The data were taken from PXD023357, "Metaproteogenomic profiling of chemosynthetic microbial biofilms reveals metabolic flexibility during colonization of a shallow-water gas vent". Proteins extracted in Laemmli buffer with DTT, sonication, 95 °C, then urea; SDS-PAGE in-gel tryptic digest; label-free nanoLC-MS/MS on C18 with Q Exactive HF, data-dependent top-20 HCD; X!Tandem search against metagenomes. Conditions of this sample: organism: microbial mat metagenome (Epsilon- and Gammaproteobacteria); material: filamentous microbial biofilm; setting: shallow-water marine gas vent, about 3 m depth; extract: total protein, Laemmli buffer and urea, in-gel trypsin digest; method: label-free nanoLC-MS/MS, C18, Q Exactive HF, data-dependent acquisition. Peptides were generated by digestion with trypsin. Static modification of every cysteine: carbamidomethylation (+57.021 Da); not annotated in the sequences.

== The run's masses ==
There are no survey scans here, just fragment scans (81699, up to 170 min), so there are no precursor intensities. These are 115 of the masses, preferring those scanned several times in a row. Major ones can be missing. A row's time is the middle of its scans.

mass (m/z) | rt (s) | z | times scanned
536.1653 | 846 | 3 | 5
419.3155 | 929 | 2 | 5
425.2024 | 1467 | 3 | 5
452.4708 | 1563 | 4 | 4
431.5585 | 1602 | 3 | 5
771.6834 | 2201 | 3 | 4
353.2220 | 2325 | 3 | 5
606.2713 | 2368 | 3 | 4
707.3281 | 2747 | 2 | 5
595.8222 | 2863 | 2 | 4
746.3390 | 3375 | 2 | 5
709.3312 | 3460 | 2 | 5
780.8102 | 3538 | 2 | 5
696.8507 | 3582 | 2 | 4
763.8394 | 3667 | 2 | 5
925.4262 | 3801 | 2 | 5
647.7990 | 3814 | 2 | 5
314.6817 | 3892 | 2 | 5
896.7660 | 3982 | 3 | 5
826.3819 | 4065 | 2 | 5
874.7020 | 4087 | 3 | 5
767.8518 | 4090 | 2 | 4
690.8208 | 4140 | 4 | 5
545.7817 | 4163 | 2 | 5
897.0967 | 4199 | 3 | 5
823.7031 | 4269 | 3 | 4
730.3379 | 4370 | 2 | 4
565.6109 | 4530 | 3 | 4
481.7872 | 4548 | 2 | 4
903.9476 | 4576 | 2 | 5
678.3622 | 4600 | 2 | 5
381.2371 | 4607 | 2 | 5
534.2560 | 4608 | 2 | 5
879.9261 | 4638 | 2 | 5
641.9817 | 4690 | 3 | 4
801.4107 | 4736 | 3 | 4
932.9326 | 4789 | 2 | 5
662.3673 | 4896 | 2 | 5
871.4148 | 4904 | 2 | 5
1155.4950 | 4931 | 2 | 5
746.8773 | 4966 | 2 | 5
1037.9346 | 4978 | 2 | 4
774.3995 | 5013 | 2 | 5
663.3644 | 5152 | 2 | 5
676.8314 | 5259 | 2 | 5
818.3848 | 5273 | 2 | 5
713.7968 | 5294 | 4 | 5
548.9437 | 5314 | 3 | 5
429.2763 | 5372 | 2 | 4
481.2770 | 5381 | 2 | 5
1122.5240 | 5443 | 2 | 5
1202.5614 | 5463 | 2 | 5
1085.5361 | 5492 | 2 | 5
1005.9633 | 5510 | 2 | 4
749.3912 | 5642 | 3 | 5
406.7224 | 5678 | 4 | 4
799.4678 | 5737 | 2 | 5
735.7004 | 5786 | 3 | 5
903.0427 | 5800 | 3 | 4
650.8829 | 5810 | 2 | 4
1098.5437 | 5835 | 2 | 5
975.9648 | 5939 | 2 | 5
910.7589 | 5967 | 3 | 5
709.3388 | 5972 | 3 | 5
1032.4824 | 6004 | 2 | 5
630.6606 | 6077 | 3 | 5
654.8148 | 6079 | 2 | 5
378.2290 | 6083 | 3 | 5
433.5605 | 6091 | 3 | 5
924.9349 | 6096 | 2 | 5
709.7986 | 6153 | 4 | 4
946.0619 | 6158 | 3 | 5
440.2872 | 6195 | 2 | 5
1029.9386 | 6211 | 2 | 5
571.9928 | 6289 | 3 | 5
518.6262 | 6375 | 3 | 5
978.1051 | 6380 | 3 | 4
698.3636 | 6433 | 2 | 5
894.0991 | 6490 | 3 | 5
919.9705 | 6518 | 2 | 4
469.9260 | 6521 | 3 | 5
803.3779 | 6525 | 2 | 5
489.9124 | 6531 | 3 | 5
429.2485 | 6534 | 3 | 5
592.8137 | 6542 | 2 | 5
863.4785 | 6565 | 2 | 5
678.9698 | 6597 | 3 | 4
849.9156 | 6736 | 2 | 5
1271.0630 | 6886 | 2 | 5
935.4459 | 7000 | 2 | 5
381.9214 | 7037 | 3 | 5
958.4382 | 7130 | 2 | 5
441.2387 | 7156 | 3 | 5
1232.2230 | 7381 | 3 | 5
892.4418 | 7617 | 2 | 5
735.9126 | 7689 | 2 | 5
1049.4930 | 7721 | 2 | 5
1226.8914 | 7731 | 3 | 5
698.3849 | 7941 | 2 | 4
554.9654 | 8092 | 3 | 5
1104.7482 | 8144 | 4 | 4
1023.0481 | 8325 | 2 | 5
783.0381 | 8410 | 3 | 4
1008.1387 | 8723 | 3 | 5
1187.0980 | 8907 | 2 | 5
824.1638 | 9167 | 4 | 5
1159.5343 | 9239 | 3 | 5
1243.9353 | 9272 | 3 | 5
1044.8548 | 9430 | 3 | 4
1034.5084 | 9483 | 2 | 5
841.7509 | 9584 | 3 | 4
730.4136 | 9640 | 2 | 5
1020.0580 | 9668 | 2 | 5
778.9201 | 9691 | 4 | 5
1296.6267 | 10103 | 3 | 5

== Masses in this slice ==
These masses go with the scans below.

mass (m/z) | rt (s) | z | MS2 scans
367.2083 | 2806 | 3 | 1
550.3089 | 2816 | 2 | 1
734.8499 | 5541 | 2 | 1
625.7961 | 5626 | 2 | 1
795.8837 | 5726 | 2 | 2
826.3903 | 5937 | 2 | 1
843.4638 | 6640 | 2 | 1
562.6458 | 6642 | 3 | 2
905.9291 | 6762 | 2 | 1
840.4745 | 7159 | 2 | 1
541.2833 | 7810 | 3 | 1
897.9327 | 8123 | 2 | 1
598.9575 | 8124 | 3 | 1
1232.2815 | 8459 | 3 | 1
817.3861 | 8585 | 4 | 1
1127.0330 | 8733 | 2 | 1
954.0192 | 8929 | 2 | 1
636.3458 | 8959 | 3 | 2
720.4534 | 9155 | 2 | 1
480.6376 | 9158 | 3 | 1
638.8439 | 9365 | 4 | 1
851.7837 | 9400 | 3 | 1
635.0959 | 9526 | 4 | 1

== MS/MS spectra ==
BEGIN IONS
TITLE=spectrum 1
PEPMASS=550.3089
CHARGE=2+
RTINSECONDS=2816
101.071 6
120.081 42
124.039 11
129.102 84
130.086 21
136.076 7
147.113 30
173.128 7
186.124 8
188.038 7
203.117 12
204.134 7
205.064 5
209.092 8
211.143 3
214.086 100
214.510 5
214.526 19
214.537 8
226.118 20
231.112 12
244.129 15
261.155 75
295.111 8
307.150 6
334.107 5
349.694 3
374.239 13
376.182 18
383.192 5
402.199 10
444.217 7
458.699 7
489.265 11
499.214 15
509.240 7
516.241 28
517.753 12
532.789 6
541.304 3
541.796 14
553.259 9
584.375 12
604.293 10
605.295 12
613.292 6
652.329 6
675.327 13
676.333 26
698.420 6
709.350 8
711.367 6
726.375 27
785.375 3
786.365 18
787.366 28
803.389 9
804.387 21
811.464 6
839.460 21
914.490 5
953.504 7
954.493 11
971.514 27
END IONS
Explained peaks:
mz,ion
147.113,y1
261.155,y2
374.239,y3
584.375,y5
698.420,y6
914.490,y8
971.514,y9
186.124,b2
402.199,b4
516.241,b5
613.292,b6
307.150,b6++
726.375,b7
839.460,b8
953.504,b9
129.102,y1-H2O
130.086,y1-NH3
244.129,y2-NH3
954.493,y9-NH3
499.214,b5-NH3
709.350,b7-NH3
811.464,a8
541.304,precursor-H2O++
541.796,precursor-NH3++
Interpretation: KGTDNPILNK (0.50); else KGTDNPIINK (0.50)
The sequence fits with Ile and with Leu.

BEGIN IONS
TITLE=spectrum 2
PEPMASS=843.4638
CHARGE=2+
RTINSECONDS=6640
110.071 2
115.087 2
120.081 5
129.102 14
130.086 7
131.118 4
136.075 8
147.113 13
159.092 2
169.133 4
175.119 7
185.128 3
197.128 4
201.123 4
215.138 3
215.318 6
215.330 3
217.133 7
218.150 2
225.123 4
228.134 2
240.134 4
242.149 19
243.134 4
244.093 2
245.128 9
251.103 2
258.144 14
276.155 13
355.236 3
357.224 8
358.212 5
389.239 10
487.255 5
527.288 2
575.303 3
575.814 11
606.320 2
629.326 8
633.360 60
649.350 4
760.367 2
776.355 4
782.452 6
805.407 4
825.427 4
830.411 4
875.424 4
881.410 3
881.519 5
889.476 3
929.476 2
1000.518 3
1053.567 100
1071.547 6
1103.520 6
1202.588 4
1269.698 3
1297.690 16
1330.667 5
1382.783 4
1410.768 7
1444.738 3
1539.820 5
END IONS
Explained peaks:
mz,ion
147.113,y1
276.155,y2
389.239,y3
633.360,y5
805.407,y7
201.123,b2
357.224,b3
782.452,b7
881.519,b8
1053.567,b10
527.288,b10++
575.814,b11++
1297.690,b12
649.350,b12++
1410.768,b13
1539.820,b14
129.102,y1-H2O
130.086,y1-NH3
258.144,y2-H2O
1269.698,a12
1382.783,a13
215.138,int. IE-CO
217.133,int. PF-CO
225.123,int. IE-H2O
228.134,int. VQ
243.134,int. IE
245.128,int. PF
358.212,int. PFI
487.255,int. PFIE
120.081,immonium F
Interpretation: SLRPTVQVGDPFIEK (0.99)

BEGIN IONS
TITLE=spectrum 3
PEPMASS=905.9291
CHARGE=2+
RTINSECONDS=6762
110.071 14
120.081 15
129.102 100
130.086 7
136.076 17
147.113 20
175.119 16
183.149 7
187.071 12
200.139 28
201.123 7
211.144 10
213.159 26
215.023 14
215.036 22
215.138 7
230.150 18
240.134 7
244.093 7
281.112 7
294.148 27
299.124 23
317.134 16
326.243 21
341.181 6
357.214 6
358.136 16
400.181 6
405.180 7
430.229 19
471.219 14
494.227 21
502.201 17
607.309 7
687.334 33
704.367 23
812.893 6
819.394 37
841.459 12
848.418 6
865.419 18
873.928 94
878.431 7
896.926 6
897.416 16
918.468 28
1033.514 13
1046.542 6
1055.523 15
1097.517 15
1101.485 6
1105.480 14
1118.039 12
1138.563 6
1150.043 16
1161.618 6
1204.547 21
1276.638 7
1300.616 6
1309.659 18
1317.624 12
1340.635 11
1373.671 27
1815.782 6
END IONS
Explained peaks:
mz,ion
147.113,y1
294.148,y2
494.227,y4
607.309,y5
1097.517,y9
1340.635,y11
812.893,y14++
848.418,y15++
187.071,b2
244.093,b3
358.136,b4
471.219,b5
1105.480,b10
1204.547,b11
1317.624,b12
129.102,y1-H2O
130.086,y1-NH3
230.150,y2-CH4SO
405.180,y3-H2O
430.229,y4-CH4SO
1033.514,y9-CH4SO
1161.618,y10-CH4SO
1276.638,y11-CH4SO
1300.616,b12-NH3
873.928,precursor-CH4SO++
896.926,precursor-H2O++
897.416,precursor-NH3++
357.214,int. LDK
400.181,int. GNLD
120.081,immonium F
Interpretation: DAGNLDKFDEVIAEM(+15.99)K (0.99)

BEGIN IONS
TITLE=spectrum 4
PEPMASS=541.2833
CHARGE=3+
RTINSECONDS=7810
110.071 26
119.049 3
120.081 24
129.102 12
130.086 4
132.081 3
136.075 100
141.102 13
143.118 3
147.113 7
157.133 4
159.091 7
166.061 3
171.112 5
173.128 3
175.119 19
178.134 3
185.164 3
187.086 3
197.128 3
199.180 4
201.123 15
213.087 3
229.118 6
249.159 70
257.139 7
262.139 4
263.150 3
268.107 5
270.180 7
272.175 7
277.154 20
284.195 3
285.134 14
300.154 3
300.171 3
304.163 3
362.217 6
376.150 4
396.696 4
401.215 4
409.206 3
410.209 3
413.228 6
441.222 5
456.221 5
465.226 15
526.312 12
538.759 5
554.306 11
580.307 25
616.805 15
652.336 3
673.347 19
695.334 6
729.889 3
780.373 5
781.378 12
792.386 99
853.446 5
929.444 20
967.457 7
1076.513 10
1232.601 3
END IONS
Explained peaks:
mz,ion
175.119,y1
304.163,y2
580.307,y4
695.334,y5
792.386,y6
396.696,y6++
929.444,y7
465.226,y7++
1076.513,y8
538.759,y8++
1232.601,y10
616.805,y10++
673.347,y11++
729.889,y12++
277.154,b2
456.221,y7-H2O++
249.159,a2
143.118,int. LG-CO
171.112,int. LG
213.087,int. PD
257.139,int. FH-CO
270.180,int. LGV
284.195,int. LLG
285.134,int. FH
376.150,int. PDY
441.222,int. GVFH
110.071,immonium H
120.081,immonium F
136.075,immonium Y
Interpretation: YLLGVFHPDYIER (0.99)

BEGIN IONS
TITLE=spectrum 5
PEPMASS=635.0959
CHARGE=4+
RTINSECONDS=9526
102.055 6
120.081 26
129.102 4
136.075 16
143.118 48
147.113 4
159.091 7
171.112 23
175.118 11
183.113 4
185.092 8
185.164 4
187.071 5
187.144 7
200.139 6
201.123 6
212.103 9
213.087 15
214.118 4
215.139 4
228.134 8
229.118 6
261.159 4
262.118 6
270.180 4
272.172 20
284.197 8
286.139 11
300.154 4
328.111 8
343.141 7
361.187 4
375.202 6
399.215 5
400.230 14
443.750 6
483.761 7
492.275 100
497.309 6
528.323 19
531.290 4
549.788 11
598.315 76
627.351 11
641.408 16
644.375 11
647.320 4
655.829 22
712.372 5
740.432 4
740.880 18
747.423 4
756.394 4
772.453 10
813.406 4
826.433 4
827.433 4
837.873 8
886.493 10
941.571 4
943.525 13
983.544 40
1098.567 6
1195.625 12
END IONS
Explained peaks:
mz,ion
175.118,y1
272.172,y2
400.230,y3
528.323,y4
641.408,y5
772.453,y6
443.750,y7++
983.544,y8
492.275,y8++
1098.567,y9
549.788,y9++
1195.625,y10
598.315,y10++
399.215,y10+++
655.829,y11++
712.372,y12++
740.880,y13++
171.112,b2
284.197,b3
497.309,b5
644.375,b6
943.525,b9
483.761,y8-NH3++
647.320,y11-NH3++
627.351,b6-NH3
740.432,b7-NH3
143.118,a2
185.092,int. DP-CO
187.071,int. EG
201.123,int. ID-CO
212.103,int. PN
213.087,int. DP
214.118,int. VN
228.134,int. GIG
229.118,int. ID
261.159,int. FL
262.118,int. NF
270.180,int. GLV
286.139,int. GID
300.154,int. LEG
328.111,int. DPD
343.141,int. PNM
361.187,int. VNF
375.202,int. NFL
102.055,immonium E
120.081,immonium F
Interpretation: IGLVNFLEGIGIDPDPNMIKQPR selected as M+1 (0.99)

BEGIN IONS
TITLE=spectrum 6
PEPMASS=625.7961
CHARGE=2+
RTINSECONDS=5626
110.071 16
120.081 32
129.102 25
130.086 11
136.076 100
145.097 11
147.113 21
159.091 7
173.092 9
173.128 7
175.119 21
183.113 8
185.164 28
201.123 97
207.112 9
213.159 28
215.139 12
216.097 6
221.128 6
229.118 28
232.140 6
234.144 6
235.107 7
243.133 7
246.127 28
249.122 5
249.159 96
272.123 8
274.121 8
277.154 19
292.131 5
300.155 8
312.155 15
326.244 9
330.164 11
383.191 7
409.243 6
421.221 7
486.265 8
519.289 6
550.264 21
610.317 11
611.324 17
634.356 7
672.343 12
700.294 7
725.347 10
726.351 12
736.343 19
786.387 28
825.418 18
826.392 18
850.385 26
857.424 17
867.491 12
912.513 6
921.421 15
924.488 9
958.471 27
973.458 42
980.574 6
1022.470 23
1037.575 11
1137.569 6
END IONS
Explained peaks:
mz,ion
175.119,y1
421.221,y3
550.264,y4
736.343,y5
850.385,y6
921.421,y7
1022.470,y8
229.118,b2
330.164,b3
486.265,y4-CH4SO
672.343,y5-CH4SO
786.387,y6-CH4SO
857.424,y7-CH4SO
958.471,y8-CH4SO
312.155,b3-H2O
383.191,b4-H2O
201.123,a2
159.091,immonium W
Interpretation: DITANWEM(+15.99)VR (0.99)

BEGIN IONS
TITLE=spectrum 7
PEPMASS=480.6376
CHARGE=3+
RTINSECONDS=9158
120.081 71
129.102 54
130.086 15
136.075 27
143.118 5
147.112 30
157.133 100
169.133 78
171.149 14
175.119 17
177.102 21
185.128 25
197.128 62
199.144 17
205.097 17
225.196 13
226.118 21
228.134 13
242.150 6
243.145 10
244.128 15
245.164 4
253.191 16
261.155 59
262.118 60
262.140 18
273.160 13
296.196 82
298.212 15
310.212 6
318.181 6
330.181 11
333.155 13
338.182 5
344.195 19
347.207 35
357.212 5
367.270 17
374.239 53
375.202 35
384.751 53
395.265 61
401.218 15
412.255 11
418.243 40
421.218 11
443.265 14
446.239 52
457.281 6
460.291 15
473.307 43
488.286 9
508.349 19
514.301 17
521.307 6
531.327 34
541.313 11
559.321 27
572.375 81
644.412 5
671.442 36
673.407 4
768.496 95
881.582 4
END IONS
Explained peaks:
mz,ion
147.112,y1
261.155,y2
374.239,y3
473.307,y4
572.375,y5
671.442,y6
768.496,y7
384.751,y7++
881.582,y8
185.128,b2
242.150,b3
446.239,b5
559.321,b6
129.102,y1-H2O
130.086,y1-NH3
243.145,y2-H2O
244.128,y2-NH3
357.212,y3-NH3
541.313,b6-H2O
157.133,a2
418.243,a5
531.327,a6
169.133,int. PV-CO
171.149,int. VV-CO
177.102,int. GF-CO
197.128,int. PV
199.144,int. VV
205.097,int. GF
228.134,int. IN
262.118,int. GFG
296.196,int. PVV
298.212,int. VVV
310.212,int. IPV
318.181,int. IGF
375.202,int. IGFG
395.265,int. PVVV
508.349,int. PVVVI
120.081,immonium F
Interpretation: AIGFGLIPVVVINK (0.99)

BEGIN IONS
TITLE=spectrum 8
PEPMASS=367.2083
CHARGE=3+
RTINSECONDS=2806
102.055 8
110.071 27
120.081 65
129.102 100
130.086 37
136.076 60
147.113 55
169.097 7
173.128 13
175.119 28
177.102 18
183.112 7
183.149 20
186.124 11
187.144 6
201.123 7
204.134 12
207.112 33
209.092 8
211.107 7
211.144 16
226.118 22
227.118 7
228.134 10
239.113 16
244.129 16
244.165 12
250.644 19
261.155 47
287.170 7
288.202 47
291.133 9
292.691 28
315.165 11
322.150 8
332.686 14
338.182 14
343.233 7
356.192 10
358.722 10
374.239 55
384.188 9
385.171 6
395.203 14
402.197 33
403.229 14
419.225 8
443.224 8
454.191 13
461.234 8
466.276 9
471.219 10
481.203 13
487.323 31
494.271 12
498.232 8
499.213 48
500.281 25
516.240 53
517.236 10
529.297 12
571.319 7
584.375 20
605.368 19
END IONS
Explained peaks:
mz,ion
147.113,y1
261.155,y2
374.239,y3
487.323,y4
244.165,y4++
584.375,y5
292.691,y5++
186.124,b2
287.170,b3
402.197,b4
516.240,b5
129.102,y1-H2O
130.086,y1-NH3
244.129,y2-NH3
169.097,b2-NH3
384.188,b4-H2O
385.171,b4-NH3
498.232,b5-H2O
499.213,b5-NH3
Interpretation: KGTDNPILNK (0.50); else KGTDNPIINK (0.50)
The sequence fits with Ile and with Leu.

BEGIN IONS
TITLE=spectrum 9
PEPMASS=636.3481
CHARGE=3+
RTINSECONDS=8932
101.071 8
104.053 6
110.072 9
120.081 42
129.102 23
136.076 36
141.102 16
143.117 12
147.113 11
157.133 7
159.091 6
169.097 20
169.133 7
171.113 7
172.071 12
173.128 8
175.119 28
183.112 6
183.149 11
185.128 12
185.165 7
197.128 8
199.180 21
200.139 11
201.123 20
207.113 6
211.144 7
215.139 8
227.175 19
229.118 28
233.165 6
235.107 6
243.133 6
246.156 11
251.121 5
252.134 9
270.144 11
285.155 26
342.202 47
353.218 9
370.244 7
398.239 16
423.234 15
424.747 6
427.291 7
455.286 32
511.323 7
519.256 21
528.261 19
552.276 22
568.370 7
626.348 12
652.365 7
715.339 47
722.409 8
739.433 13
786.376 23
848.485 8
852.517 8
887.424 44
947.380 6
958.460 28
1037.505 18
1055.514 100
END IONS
Explained peaks:
mz,ion
175.119,y1
423.234,y3
552.276,y4
715.339,y5
786.376,y6
887.424,y7
958.460,y8
1055.514,y9
528.261,y9++
229.118,b2
342.202,b3
455.286,b4
568.370,b5
739.433,b7
852.517,b8
1037.505,y9-H2O
519.256,y9-H2O++
722.409,b7-NH3
201.123,a2
427.291,a4
141.102,int. PA-CO
143.117,int. IG-CO
169.097,int. PA
171.113,int. IG
172.071,int. GN
183.149,int. IP-CO
199.180,int. IL-CO
207.113,int. AY-CO
211.144,int. IP
227.175,int. IL
235.107,int. AY
252.134,int. PAT-H2O
270.144,int. PAT
285.155,int. IGN
398.239,int. LIGN
120.081,immonium F
136.076,immonium Y
Interpretation: IDILIGNIPATAYETFR (0.99)

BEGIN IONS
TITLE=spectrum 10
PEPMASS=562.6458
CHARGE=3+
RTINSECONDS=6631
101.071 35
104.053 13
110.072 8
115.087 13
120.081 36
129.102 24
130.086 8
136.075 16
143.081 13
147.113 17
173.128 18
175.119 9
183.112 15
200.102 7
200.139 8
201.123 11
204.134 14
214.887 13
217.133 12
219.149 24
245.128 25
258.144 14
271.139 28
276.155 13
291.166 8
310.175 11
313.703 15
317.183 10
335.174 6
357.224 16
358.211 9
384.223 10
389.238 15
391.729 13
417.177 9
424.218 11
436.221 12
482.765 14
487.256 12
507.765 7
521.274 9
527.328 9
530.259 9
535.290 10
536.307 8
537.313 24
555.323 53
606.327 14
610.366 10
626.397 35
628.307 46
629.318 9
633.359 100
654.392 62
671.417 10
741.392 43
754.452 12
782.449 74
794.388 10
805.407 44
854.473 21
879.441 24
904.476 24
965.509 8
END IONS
Same neutral mass as scan 2, in a different charge state and at about the same time. Shared peaks include that scan's b2, b3, b7, y1, y2, y3, y5 and y7.
Explained peaks:
mz,ion
147.113,y1
276.155,y2
389.238,y3
536.307,y4
633.359,y5
317.183,y5++
805.407,y7
904.476,y8
201.123,b2
357.224,b3
555.323,b5
654.392,b6
782.449,b7
391.729,b7++
129.102,y1-H2O
130.086,y1-NH3
258.144,y2-H2O
507.765,y9-H2O++
183.112,b2-H2O
537.313,b5-H2O
173.128,a2
527.328,a5
626.397,a6
754.452,a7
217.133,int. PF-CO
245.128,int. PF
358.211,int. PFI
384.223,int. VQVG
417.177,int. GDPF
487.256,int. PFIE
101.071,immonium Q
120.081,immonium F
Interpretation: SLRPTVQVGDPFIEK (0.99)

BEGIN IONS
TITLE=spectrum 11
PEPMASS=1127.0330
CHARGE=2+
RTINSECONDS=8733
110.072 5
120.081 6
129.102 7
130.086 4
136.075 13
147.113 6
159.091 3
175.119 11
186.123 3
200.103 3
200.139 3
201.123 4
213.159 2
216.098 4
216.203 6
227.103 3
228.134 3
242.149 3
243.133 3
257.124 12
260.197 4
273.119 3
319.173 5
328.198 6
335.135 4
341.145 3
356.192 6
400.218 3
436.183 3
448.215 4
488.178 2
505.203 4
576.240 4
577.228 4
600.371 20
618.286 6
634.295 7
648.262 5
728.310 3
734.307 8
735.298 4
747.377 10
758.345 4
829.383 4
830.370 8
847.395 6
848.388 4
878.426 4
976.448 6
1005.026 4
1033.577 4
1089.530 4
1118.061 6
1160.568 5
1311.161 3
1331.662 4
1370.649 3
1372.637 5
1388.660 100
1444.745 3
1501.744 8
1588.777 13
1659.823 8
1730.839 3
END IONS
Explained peaks:
mz,ion
175.119,y1
319.173,y3
448.215,y4
634.295,y5
747.377,y6
976.448,y8
1089.530,y9
1160.568,y10
1388.660,y12
1501.744,y13
1588.777,y14
1659.823,y15
1730.839,y16
335.135,b3
436.183,b4
1370.649,y12-H2O
505.203,b5-H2O
576.240,b6-H2O
577.228,b6-NH3
648.262,b7-NH3
734.307,b8-H2O
735.298,b8-NH3
847.395,b9-H2O
200.139,int. IN-CO
201.123,int. SI
216.098,int. NT
228.134,int. IN
273.119,int. GNT
136.075,immonium Y
159.091,immonium W
Interpretation: YGNTSAASIPMAINDIWESGR (0.99)

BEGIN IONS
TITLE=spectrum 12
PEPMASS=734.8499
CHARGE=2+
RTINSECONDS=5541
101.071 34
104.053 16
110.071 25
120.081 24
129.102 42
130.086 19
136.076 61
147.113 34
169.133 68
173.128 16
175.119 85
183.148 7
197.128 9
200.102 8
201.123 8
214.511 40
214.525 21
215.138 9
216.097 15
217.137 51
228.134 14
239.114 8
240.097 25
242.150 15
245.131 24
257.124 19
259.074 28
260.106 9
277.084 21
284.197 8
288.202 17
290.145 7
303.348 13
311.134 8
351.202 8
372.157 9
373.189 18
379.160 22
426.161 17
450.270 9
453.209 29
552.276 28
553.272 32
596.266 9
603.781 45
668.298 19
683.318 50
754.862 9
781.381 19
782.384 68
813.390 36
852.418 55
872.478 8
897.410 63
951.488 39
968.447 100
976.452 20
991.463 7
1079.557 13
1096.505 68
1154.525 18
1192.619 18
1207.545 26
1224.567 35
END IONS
Explained peaks:
mz,ion
175.119,y1
290.145,y2
453.209,y3
552.276,y4
683.318,y5
782.384,y6
897.410,y7
968.447,y8
1096.505,y9
1224.567,y10
245.131,b2
373.189,b3
1207.545,y10-NH3
603.781,y10-H2O++
217.137,a2
200.102,int. QA
257.124,int. QQ
260.106,int. MQ
101.071,immonium Q
104.053,immonium M
136.076,immonium Y
Interpretation: LMQQADVMVYDR (0.99)

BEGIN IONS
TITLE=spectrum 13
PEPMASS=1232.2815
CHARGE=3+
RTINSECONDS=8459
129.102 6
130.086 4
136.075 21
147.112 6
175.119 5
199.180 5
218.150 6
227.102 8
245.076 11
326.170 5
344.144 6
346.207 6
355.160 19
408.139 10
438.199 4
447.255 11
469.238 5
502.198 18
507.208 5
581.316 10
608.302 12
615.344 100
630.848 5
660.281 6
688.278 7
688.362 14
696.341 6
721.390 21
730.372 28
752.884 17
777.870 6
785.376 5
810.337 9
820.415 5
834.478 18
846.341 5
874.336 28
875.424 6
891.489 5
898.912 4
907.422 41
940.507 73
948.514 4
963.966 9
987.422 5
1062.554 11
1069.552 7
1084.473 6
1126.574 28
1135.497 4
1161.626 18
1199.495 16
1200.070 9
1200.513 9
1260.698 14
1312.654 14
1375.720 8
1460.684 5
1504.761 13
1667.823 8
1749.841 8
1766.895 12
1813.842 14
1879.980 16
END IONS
Explained peaks:
mz,ion
147.112,y1
608.302,b5
721.390,b6
834.478,b7
891.489,b8
948.514,b9
1062.554,b10
1161.626,b11
581.316,b11++
1260.698,b12
630.848,b12++
1375.720,b13
688.362,b13++
1504.761,b14
752.884,b14++
1667.823,b15
1766.895,b16
1879.980,b17
1312.654,b23++
129.102,y1-H2O
130.086,y1-NH3
875.424,b16-NH3++
1460.684,b26-NH3++
199.180,a2
227.102,int. PE
245.076,int. DE
326.170,int. IDP
344.144,int. VDE
355.160,int. PEQ
408.139,int. DEY
502.198,int. PEQM(+15.99)
507.208,int. VDEY
688.278,int. PEQM(+15.99)W
136.075,immonium Y
Interpretation: IIDEHIIGGNVVDEYVIPEQM(+15.99)WGEAIDPATQVK (0.90)

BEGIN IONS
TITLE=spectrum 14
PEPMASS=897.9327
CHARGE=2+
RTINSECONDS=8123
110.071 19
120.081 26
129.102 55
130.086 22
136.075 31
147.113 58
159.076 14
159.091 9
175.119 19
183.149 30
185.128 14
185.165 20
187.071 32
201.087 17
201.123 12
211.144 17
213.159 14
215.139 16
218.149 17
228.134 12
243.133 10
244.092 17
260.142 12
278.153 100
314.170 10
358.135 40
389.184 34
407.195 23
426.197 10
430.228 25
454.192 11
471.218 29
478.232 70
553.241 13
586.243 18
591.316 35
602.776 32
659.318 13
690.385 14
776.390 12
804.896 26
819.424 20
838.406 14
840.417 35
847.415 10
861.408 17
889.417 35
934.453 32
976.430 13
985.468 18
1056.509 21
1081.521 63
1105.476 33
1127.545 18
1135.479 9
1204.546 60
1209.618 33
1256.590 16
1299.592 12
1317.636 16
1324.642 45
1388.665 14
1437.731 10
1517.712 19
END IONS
Against scan 3, this peptide measures about 15.99 Da lighter. Shared peaks include that scan's b2, b3, b4, b5, b10, b11, b12 and y1. Moved by the same mass: that scan's y2 to 278.153, y4 to 478.232, y5 to 591.316, y9 to 1081.521, y11 to 1324.642.
Explained peaks:
mz,ion
147.113,y1
278.153,y2
407.195,y3
478.232,y4
591.316,y5
690.385,y6
819.424,y7
934.453,y8
1081.521,y9
1209.618,y10
1324.642,y11
1437.731,y12
776.390,y13++
804.896,y14++
840.417,y15++
187.071,b2
244.092,b3
358.135,b4
471.218,b5
586.243,b6
861.408,b8
976.430,b9
1105.476,b10
553.241,b10++
1204.546,b11
602.776,b11++
1317.636,b12
659.318,b12++
1388.665,b13
1517.712,b14
129.102,y1-H2O
130.086,y1-NH3
260.142,y2-H2O
389.184,y3-H2O
454.192,b5-NH3
159.076,a2
889.417,precursor-NH3++
185.128,int. IA
185.165,int. VI-CO
201.087,int. AE
213.159,int. VI
228.134,int. NL
314.170,int. IAE
120.081,immonium F
Interpretation: DAGNLDKFDEVIAEMK (0.99)

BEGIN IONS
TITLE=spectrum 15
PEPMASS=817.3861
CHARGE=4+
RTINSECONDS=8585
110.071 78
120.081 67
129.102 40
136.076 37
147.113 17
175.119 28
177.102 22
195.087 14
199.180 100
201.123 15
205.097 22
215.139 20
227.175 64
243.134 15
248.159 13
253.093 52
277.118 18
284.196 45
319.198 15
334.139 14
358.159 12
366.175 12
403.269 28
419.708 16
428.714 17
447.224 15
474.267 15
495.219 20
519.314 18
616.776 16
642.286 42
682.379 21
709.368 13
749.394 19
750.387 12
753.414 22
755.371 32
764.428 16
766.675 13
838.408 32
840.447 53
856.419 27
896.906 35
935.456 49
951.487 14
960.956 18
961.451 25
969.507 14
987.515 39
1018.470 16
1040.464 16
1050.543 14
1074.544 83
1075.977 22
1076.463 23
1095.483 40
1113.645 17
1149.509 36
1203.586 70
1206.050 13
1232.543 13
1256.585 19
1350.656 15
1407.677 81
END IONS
Explained peaks:
mz,ion
175.119,y1
474.267,y4
749.394,y6
935.456,y8
1095.483,y9
1232.543,y10
616.776,y10++
896.906,y15++
960.956,y16++
1018.470,y17++
1075.977,y18++
1149.509,y19++
766.675,y19+++
1206.050,y20++
1256.585,y21++
253.093,b2
366.175,b3
495.219,b4
642.286,b5
755.371,b6
856.419,b7
428.714,b7++
969.507,b8
838.408,b7-H2O
419.708,b7-H2O++
951.487,b8-H2O
177.102,int. GF-CO
205.097,int. GF
215.139,int. IT
243.134,int. LE
277.118,int. EF
334.139,int. GEF
358.159,int. DLE
110.071,immonium H
120.081,immonium F
961.451,y16++ isotope
Interpretation: HDLEFITIFDDKGFLNEHCGEFQGLER (0.99)

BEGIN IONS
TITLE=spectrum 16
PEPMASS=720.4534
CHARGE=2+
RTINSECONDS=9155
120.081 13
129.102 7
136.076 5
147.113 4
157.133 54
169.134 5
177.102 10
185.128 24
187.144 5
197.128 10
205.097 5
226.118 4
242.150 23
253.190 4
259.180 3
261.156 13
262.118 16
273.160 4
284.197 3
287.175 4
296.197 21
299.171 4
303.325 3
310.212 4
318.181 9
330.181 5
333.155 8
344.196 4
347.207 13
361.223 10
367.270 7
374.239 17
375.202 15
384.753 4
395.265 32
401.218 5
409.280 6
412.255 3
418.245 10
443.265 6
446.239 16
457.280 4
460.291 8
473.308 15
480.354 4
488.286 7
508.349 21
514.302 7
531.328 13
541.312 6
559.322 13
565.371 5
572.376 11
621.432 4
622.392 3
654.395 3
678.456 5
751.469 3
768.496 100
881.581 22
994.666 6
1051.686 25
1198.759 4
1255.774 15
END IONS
The same neutral mass as scan 7, in a different charge state and at about the same time. The peaks in common include scan 7's y1, y2, y3, y4, y5, y7, y7++ and y8.
Explained peaks:
mz,ion
147.113,y1
261.156,y2
374.239,y3
473.308,y4
572.376,y5
768.496,y7
384.753,y7++
881.581,y8
994.666,y9
1051.686,y10
1198.759,y11
1255.774,y12
185.128,b2
242.150,b3
446.239,b5
559.322,b6
129.102,y1-H2O
751.469,y7-NH3
541.312,b6-H2O
654.395,b7-H2O
157.133,a2
418.245,a5
531.328,a6
169.134,int. PV-CO
177.102,int. GF-CO
197.128,int. PV
205.097,int. GF
262.118,int. GFG
284.197,int. GLI
296.197,int. PVV
310.212,int. IPV
318.181,int. IGF
375.202,int. IGFG
395.265,int. PVVV
409.280,int. IPVV
508.349,int. PVVVI
622.392,int. PVVVIN
120.081,immonium F
Interpretation: AIGFGLIPVVVINK (0.99)

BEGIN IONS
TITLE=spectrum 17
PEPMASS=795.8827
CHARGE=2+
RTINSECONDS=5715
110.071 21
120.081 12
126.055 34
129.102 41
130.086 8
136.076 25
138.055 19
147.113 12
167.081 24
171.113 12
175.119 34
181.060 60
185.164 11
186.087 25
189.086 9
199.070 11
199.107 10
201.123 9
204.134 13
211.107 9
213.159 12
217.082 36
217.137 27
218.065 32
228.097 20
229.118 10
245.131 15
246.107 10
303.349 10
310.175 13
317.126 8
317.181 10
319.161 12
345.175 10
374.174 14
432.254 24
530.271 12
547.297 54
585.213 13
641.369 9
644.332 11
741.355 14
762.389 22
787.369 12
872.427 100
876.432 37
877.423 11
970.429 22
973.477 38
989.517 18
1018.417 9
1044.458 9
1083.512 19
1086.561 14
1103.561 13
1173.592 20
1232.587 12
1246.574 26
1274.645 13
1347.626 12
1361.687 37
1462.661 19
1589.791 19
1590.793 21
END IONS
Explained peaks:
mz,ion
175.119,y1
547.297,y4
762.389,y6
876.432,y7
989.517,y8
1103.561,y9
1347.626,y11
1462.661,y12
1044.458,b9
530.271,y4-NH3
585.213,b5-NH3
787.369,precursor-NH3++
120.081,immonium F
Interpretation: KDDENINSQPFQR (0.99)

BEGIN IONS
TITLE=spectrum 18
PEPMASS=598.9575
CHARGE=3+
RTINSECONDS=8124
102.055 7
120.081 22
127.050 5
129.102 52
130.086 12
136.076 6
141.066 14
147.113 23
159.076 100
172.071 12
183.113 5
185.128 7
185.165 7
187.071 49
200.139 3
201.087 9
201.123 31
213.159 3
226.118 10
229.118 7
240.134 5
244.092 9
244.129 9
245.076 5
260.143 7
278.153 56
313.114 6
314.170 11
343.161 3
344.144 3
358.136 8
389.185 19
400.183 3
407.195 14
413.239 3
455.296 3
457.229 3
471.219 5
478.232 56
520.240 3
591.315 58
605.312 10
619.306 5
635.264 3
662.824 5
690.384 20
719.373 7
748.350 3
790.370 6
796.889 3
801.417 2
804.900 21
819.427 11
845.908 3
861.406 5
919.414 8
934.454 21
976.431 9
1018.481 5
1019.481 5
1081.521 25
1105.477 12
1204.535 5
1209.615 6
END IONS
The same neutral mass as scan 14, at another charge and at about the same time. Shared peaks include scan 14's y4, y5, y6, y7, y8, y9, y10 and y14++.
Explained peaks:
mz,ion
147.113,y1
278.153,y2
407.195,y3
478.232,y4
591.315,y5
690.384,y6
819.427,y7
934.454,y8
1081.521,y9
1209.615,y10
605.312,y10++
662.824,y11++
719.373,y12++
804.900,y14++
187.071,b2
244.092,b3
358.136,b4
471.219,b5
861.406,b8
976.431,b9
1105.477,b10
1204.535,b11
129.102,y1-H2O
130.086,y1-NH3
260.143,y2-H2O
389.185,y3-H2O
801.417,y7-H2O
159.076,a2
172.071,int. GN
185.128,int. IA
185.165,int. VI-CO
201.087,int. AE
201.123,int. LD-CO
213.159,int. VI
229.118,int. LD
244.129,int. DK
245.076,int. DE
314.170,int. IAE
343.161,int. NLD
344.144,int. DEV
400.183,int. GNLD
413.239,int. EVIA
457.229,int. DEVI
520.240,int. KFDE
102.055,immonium E
120.081,immonium F
Interpretation: DAGNLDKFDEVIAEMK (0.99)

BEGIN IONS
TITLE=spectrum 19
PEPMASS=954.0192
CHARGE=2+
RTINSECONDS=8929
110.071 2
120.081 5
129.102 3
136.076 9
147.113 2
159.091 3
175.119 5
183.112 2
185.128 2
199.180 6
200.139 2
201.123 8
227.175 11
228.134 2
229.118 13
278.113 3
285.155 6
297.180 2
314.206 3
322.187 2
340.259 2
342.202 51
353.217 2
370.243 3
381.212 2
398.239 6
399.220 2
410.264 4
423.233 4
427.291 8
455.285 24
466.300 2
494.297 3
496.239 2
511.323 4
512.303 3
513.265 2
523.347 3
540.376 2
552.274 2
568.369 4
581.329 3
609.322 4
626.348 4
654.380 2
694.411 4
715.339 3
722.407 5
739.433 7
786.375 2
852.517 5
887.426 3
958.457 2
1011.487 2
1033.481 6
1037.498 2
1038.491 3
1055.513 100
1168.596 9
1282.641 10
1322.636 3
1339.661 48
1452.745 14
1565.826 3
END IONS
The same neutral mass as scan 9, in a different charge state and at about the same time. The peaks in common include scan 9's y1, y3, y4, y5, y6, y7, y8 and y9.
Explained peaks:
mz,ion
175.119,y1
322.187,y2
423.233,y3
552.274,y4
715.339,y5
786.375,y6
887.426,y7
958.457,y8
1055.513,y9
1168.596,y10
1282.641,y11
1339.661,y12
1452.745,y13
1565.826,y14
229.118,b2
342.202,b3
455.285,b4
568.369,b5
739.433,b7
852.517,b8
1037.498,y9-H2O
1038.491,y9-NH3
1322.636,y12-NH3
722.407,b7-NH3
201.123,a2
314.206,a3
427.291,a4
540.376,a5
199.180,int. IL-CO
200.139,int. NI-CO
227.175,int. IL
228.134,int. NI
285.155,int. IGN
340.259,int. ILI
398.239,int. LIGN
120.081,immonium F
136.076,immonium Y
Interpretation: IDILIGNIPATAYETFR (0.99)

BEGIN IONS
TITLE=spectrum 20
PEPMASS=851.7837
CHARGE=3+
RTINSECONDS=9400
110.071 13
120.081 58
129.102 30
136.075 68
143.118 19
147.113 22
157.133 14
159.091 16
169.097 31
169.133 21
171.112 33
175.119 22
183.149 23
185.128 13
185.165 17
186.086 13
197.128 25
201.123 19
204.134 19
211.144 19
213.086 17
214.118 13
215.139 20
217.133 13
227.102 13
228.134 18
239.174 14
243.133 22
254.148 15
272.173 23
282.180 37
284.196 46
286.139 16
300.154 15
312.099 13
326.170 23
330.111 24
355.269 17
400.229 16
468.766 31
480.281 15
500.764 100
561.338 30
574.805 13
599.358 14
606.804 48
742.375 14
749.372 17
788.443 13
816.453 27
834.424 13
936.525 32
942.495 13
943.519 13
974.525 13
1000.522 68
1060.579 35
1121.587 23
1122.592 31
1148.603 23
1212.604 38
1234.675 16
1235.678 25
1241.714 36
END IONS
Explained peaks:
mz,ion
175.119,y1
272.173,y2
400.229,y3
788.443,y6
1000.522,y8
500.764,y8++
1212.604,y10
606.804,y10++
749.372,y13++
834.424,y15++
171.112,b2
284.196,b3
943.519,b9
936.525,y8-CH4SO
468.766,y8-CH4SO++
1148.603,y10-CH4SO
574.805,y10-CH4SO++
480.281,b5-NH3
143.118,a2
228.134,int. GIG
286.139,int. GID
300.154,int. LEG
326.170,int. IDP
120.081,immonium F
Interpretation: IGLVNFLEGIGIDPDPN(+0.98)M(+15.99)IKQPR (0.98)

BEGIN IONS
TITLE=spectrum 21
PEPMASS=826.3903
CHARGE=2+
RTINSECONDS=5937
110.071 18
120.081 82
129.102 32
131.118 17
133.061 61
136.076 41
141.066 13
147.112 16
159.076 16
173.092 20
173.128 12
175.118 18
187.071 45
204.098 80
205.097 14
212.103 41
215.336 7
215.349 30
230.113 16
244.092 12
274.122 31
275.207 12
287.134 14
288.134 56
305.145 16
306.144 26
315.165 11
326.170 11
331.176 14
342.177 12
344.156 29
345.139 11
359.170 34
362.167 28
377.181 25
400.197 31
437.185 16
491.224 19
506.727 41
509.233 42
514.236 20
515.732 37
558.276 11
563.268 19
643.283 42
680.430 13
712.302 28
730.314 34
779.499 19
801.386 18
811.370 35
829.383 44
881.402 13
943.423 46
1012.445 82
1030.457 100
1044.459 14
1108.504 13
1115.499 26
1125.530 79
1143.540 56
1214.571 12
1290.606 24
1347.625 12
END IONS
Explained peaks:
mz,ion
133.061,y1
204.098,y2
305.145,y3
362.167,y4
509.233,y5
400.197,b3
514.236,b4
643.283,b5
730.314,b6
829.383,b7
943.423,b8
1030.457,b9
515.732,b9++
1143.540,b10
1290.606,b11
1347.625,b12
187.071,y2-NH3
287.134,y3-H2O
344.156,y4-H2O
345.139,y4-NH3
491.224,y5-H2O
712.302,b6-H2O
811.370,b7-H2O
1012.445,b9-H2O
506.727,b9-H2O++
1125.530,b10-H2O
563.268,b10-H2O++
801.386,a7
141.066,int. GT-H2O
159.076,int. GT
173.092,int. TA
205.097,int. FG
212.103,int. GTA-H2O
230.113,int. GTA
244.092,int. NE
288.134,int. FGT-H2O
306.144,int. FGT
315.165,int. NSI
377.181,int. FGTA
110.071,immonium H
120.081,immonium F
136.076,immonium Y
Interpretation: VYHNESVNSIFGTAN (0.99)

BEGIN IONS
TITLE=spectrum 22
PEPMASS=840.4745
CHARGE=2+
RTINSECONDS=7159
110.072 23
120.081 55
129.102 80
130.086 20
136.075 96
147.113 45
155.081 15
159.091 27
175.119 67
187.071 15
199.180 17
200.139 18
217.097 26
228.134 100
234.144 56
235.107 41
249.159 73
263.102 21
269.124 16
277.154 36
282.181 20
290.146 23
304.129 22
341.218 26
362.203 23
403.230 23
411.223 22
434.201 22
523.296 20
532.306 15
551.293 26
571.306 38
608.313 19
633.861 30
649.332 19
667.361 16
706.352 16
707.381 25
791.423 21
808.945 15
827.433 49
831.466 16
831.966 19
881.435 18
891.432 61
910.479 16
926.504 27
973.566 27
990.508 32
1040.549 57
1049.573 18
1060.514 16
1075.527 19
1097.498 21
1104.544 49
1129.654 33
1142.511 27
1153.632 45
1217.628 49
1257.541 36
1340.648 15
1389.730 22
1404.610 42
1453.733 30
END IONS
Explained peaks:
mz,ion
147.113,y1
234.144,y2
532.306,y5
973.566,y10
1129.654,y12
633.861,y13++
551.293,b6
608.313,b7
707.381,b8
1049.573,b12
667.361,b15++
129.102,y1-H2O
130.086,y1-NH3
523.296,a6
831.466,precursor-H2O++
831.966,precursor-NH3++
110.072,immonium H
Interpretation: VSGGLHGVGVSVVNALSK (0.99)

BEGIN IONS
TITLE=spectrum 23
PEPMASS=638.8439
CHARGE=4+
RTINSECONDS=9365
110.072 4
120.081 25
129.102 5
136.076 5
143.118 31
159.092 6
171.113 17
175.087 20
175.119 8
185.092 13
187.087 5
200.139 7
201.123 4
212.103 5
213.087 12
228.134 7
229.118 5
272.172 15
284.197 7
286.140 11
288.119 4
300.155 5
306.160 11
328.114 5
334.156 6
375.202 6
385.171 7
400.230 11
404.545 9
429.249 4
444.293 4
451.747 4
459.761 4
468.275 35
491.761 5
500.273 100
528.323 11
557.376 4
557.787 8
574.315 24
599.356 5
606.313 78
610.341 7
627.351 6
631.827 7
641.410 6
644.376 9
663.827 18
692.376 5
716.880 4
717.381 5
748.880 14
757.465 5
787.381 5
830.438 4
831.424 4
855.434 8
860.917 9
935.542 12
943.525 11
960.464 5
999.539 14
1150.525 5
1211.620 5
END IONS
Compared with scan 20, the neutral mass is about 0.98 Da lighter. Shared peaks include that scan's b2, b3, b9, y1, y2 and y3. Moved by the same mass, divided by the ion's charge: that scan's y8 to 999.539, y8++ to 500.273, y10 to 1211.620, y10++ to 606.313, y13++ to 748.880.
Explained peaks:
mz,ion
175.119,y1
272.172,y2
400.230,y3
528.323,y4
641.410,y5
451.747,y7++
999.539,y8
500.273,y8++
557.787,y9++
1211.620,y10
606.313,y10++
404.545,y10+++
663.827,y11++
748.880,y13++
171.113,b2
284.197,b3
644.376,b6
757.465,b7
943.525,b9
935.542,y8-CH4SO
468.275,y8-CH4SO++
491.761,y8-NH3++
574.315,y10-CH4SO++
631.827,y11-CH4SO++
716.880,y13-CH4SO++
627.351,b6-NH3
143.118,a2
185.092,int. DP-CO
201.123,int. ID-CO
212.103,int. PN
213.087,int. DP
228.134,int. GIG
229.118,int. ID
286.140,int. GID
300.155,int. LEG
328.114,int. DPD
375.202,int. NFL
120.081,immonium F
717.381,y13-CH4SO++ isotope
Interpretation: IGLVNFLEGIGIDPDPNM(+15.99)IKQPR (0.99)

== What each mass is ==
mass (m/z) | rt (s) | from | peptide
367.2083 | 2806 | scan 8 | KGTDNPILNK (I or L uncertain)
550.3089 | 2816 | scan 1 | KGTDNPILNK (I or L uncertain)
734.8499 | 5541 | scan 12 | LMQQADVMVYDR
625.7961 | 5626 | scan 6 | DITANWEM(+15.99)VR
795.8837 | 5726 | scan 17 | KDDENINSQPFQR
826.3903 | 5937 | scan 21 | VYHNESVNSIFGTAN
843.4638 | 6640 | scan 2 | SLRPTVQVGDPFIEK
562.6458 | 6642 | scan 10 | SLRPTVQVGDPFIEK
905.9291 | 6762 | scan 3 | DAGNLDKFDEVIAEM(+15.99)K
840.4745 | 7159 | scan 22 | VSGGLHGVGVSVVNALSK
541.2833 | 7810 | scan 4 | YLLGVFHPDYIER
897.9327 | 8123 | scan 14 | DAGNLDKFDEVIAEMK
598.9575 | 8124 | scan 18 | DAGNLDKFDEVIAEMK
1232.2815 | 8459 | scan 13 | IIDEHIIGGNVVDEYVIPEQM(+15.99)WGEAIDPATQVK
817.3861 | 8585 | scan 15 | HDLEFITIFDDKGFLNEHCGEFQGLER
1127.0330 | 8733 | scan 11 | YGNTSAASIPMAINDIWESGR
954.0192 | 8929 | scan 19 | IDILIGNIPATAYETFR
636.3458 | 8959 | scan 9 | IDILIGNIPATAYETFR
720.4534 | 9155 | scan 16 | AIGFGLIPVVVINK
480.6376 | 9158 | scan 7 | AIGFGLIPVVVINK
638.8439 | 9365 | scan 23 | IGLVNFLEGIGIDPDPNM(+15.99)IKQPR
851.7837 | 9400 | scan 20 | IGLVNFLEGIGIDPDPN(+0.98)M(+15.99)IKQPR
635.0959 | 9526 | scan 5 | IGLVNFLEGIGIDPDPNMIKQPR selected as M+1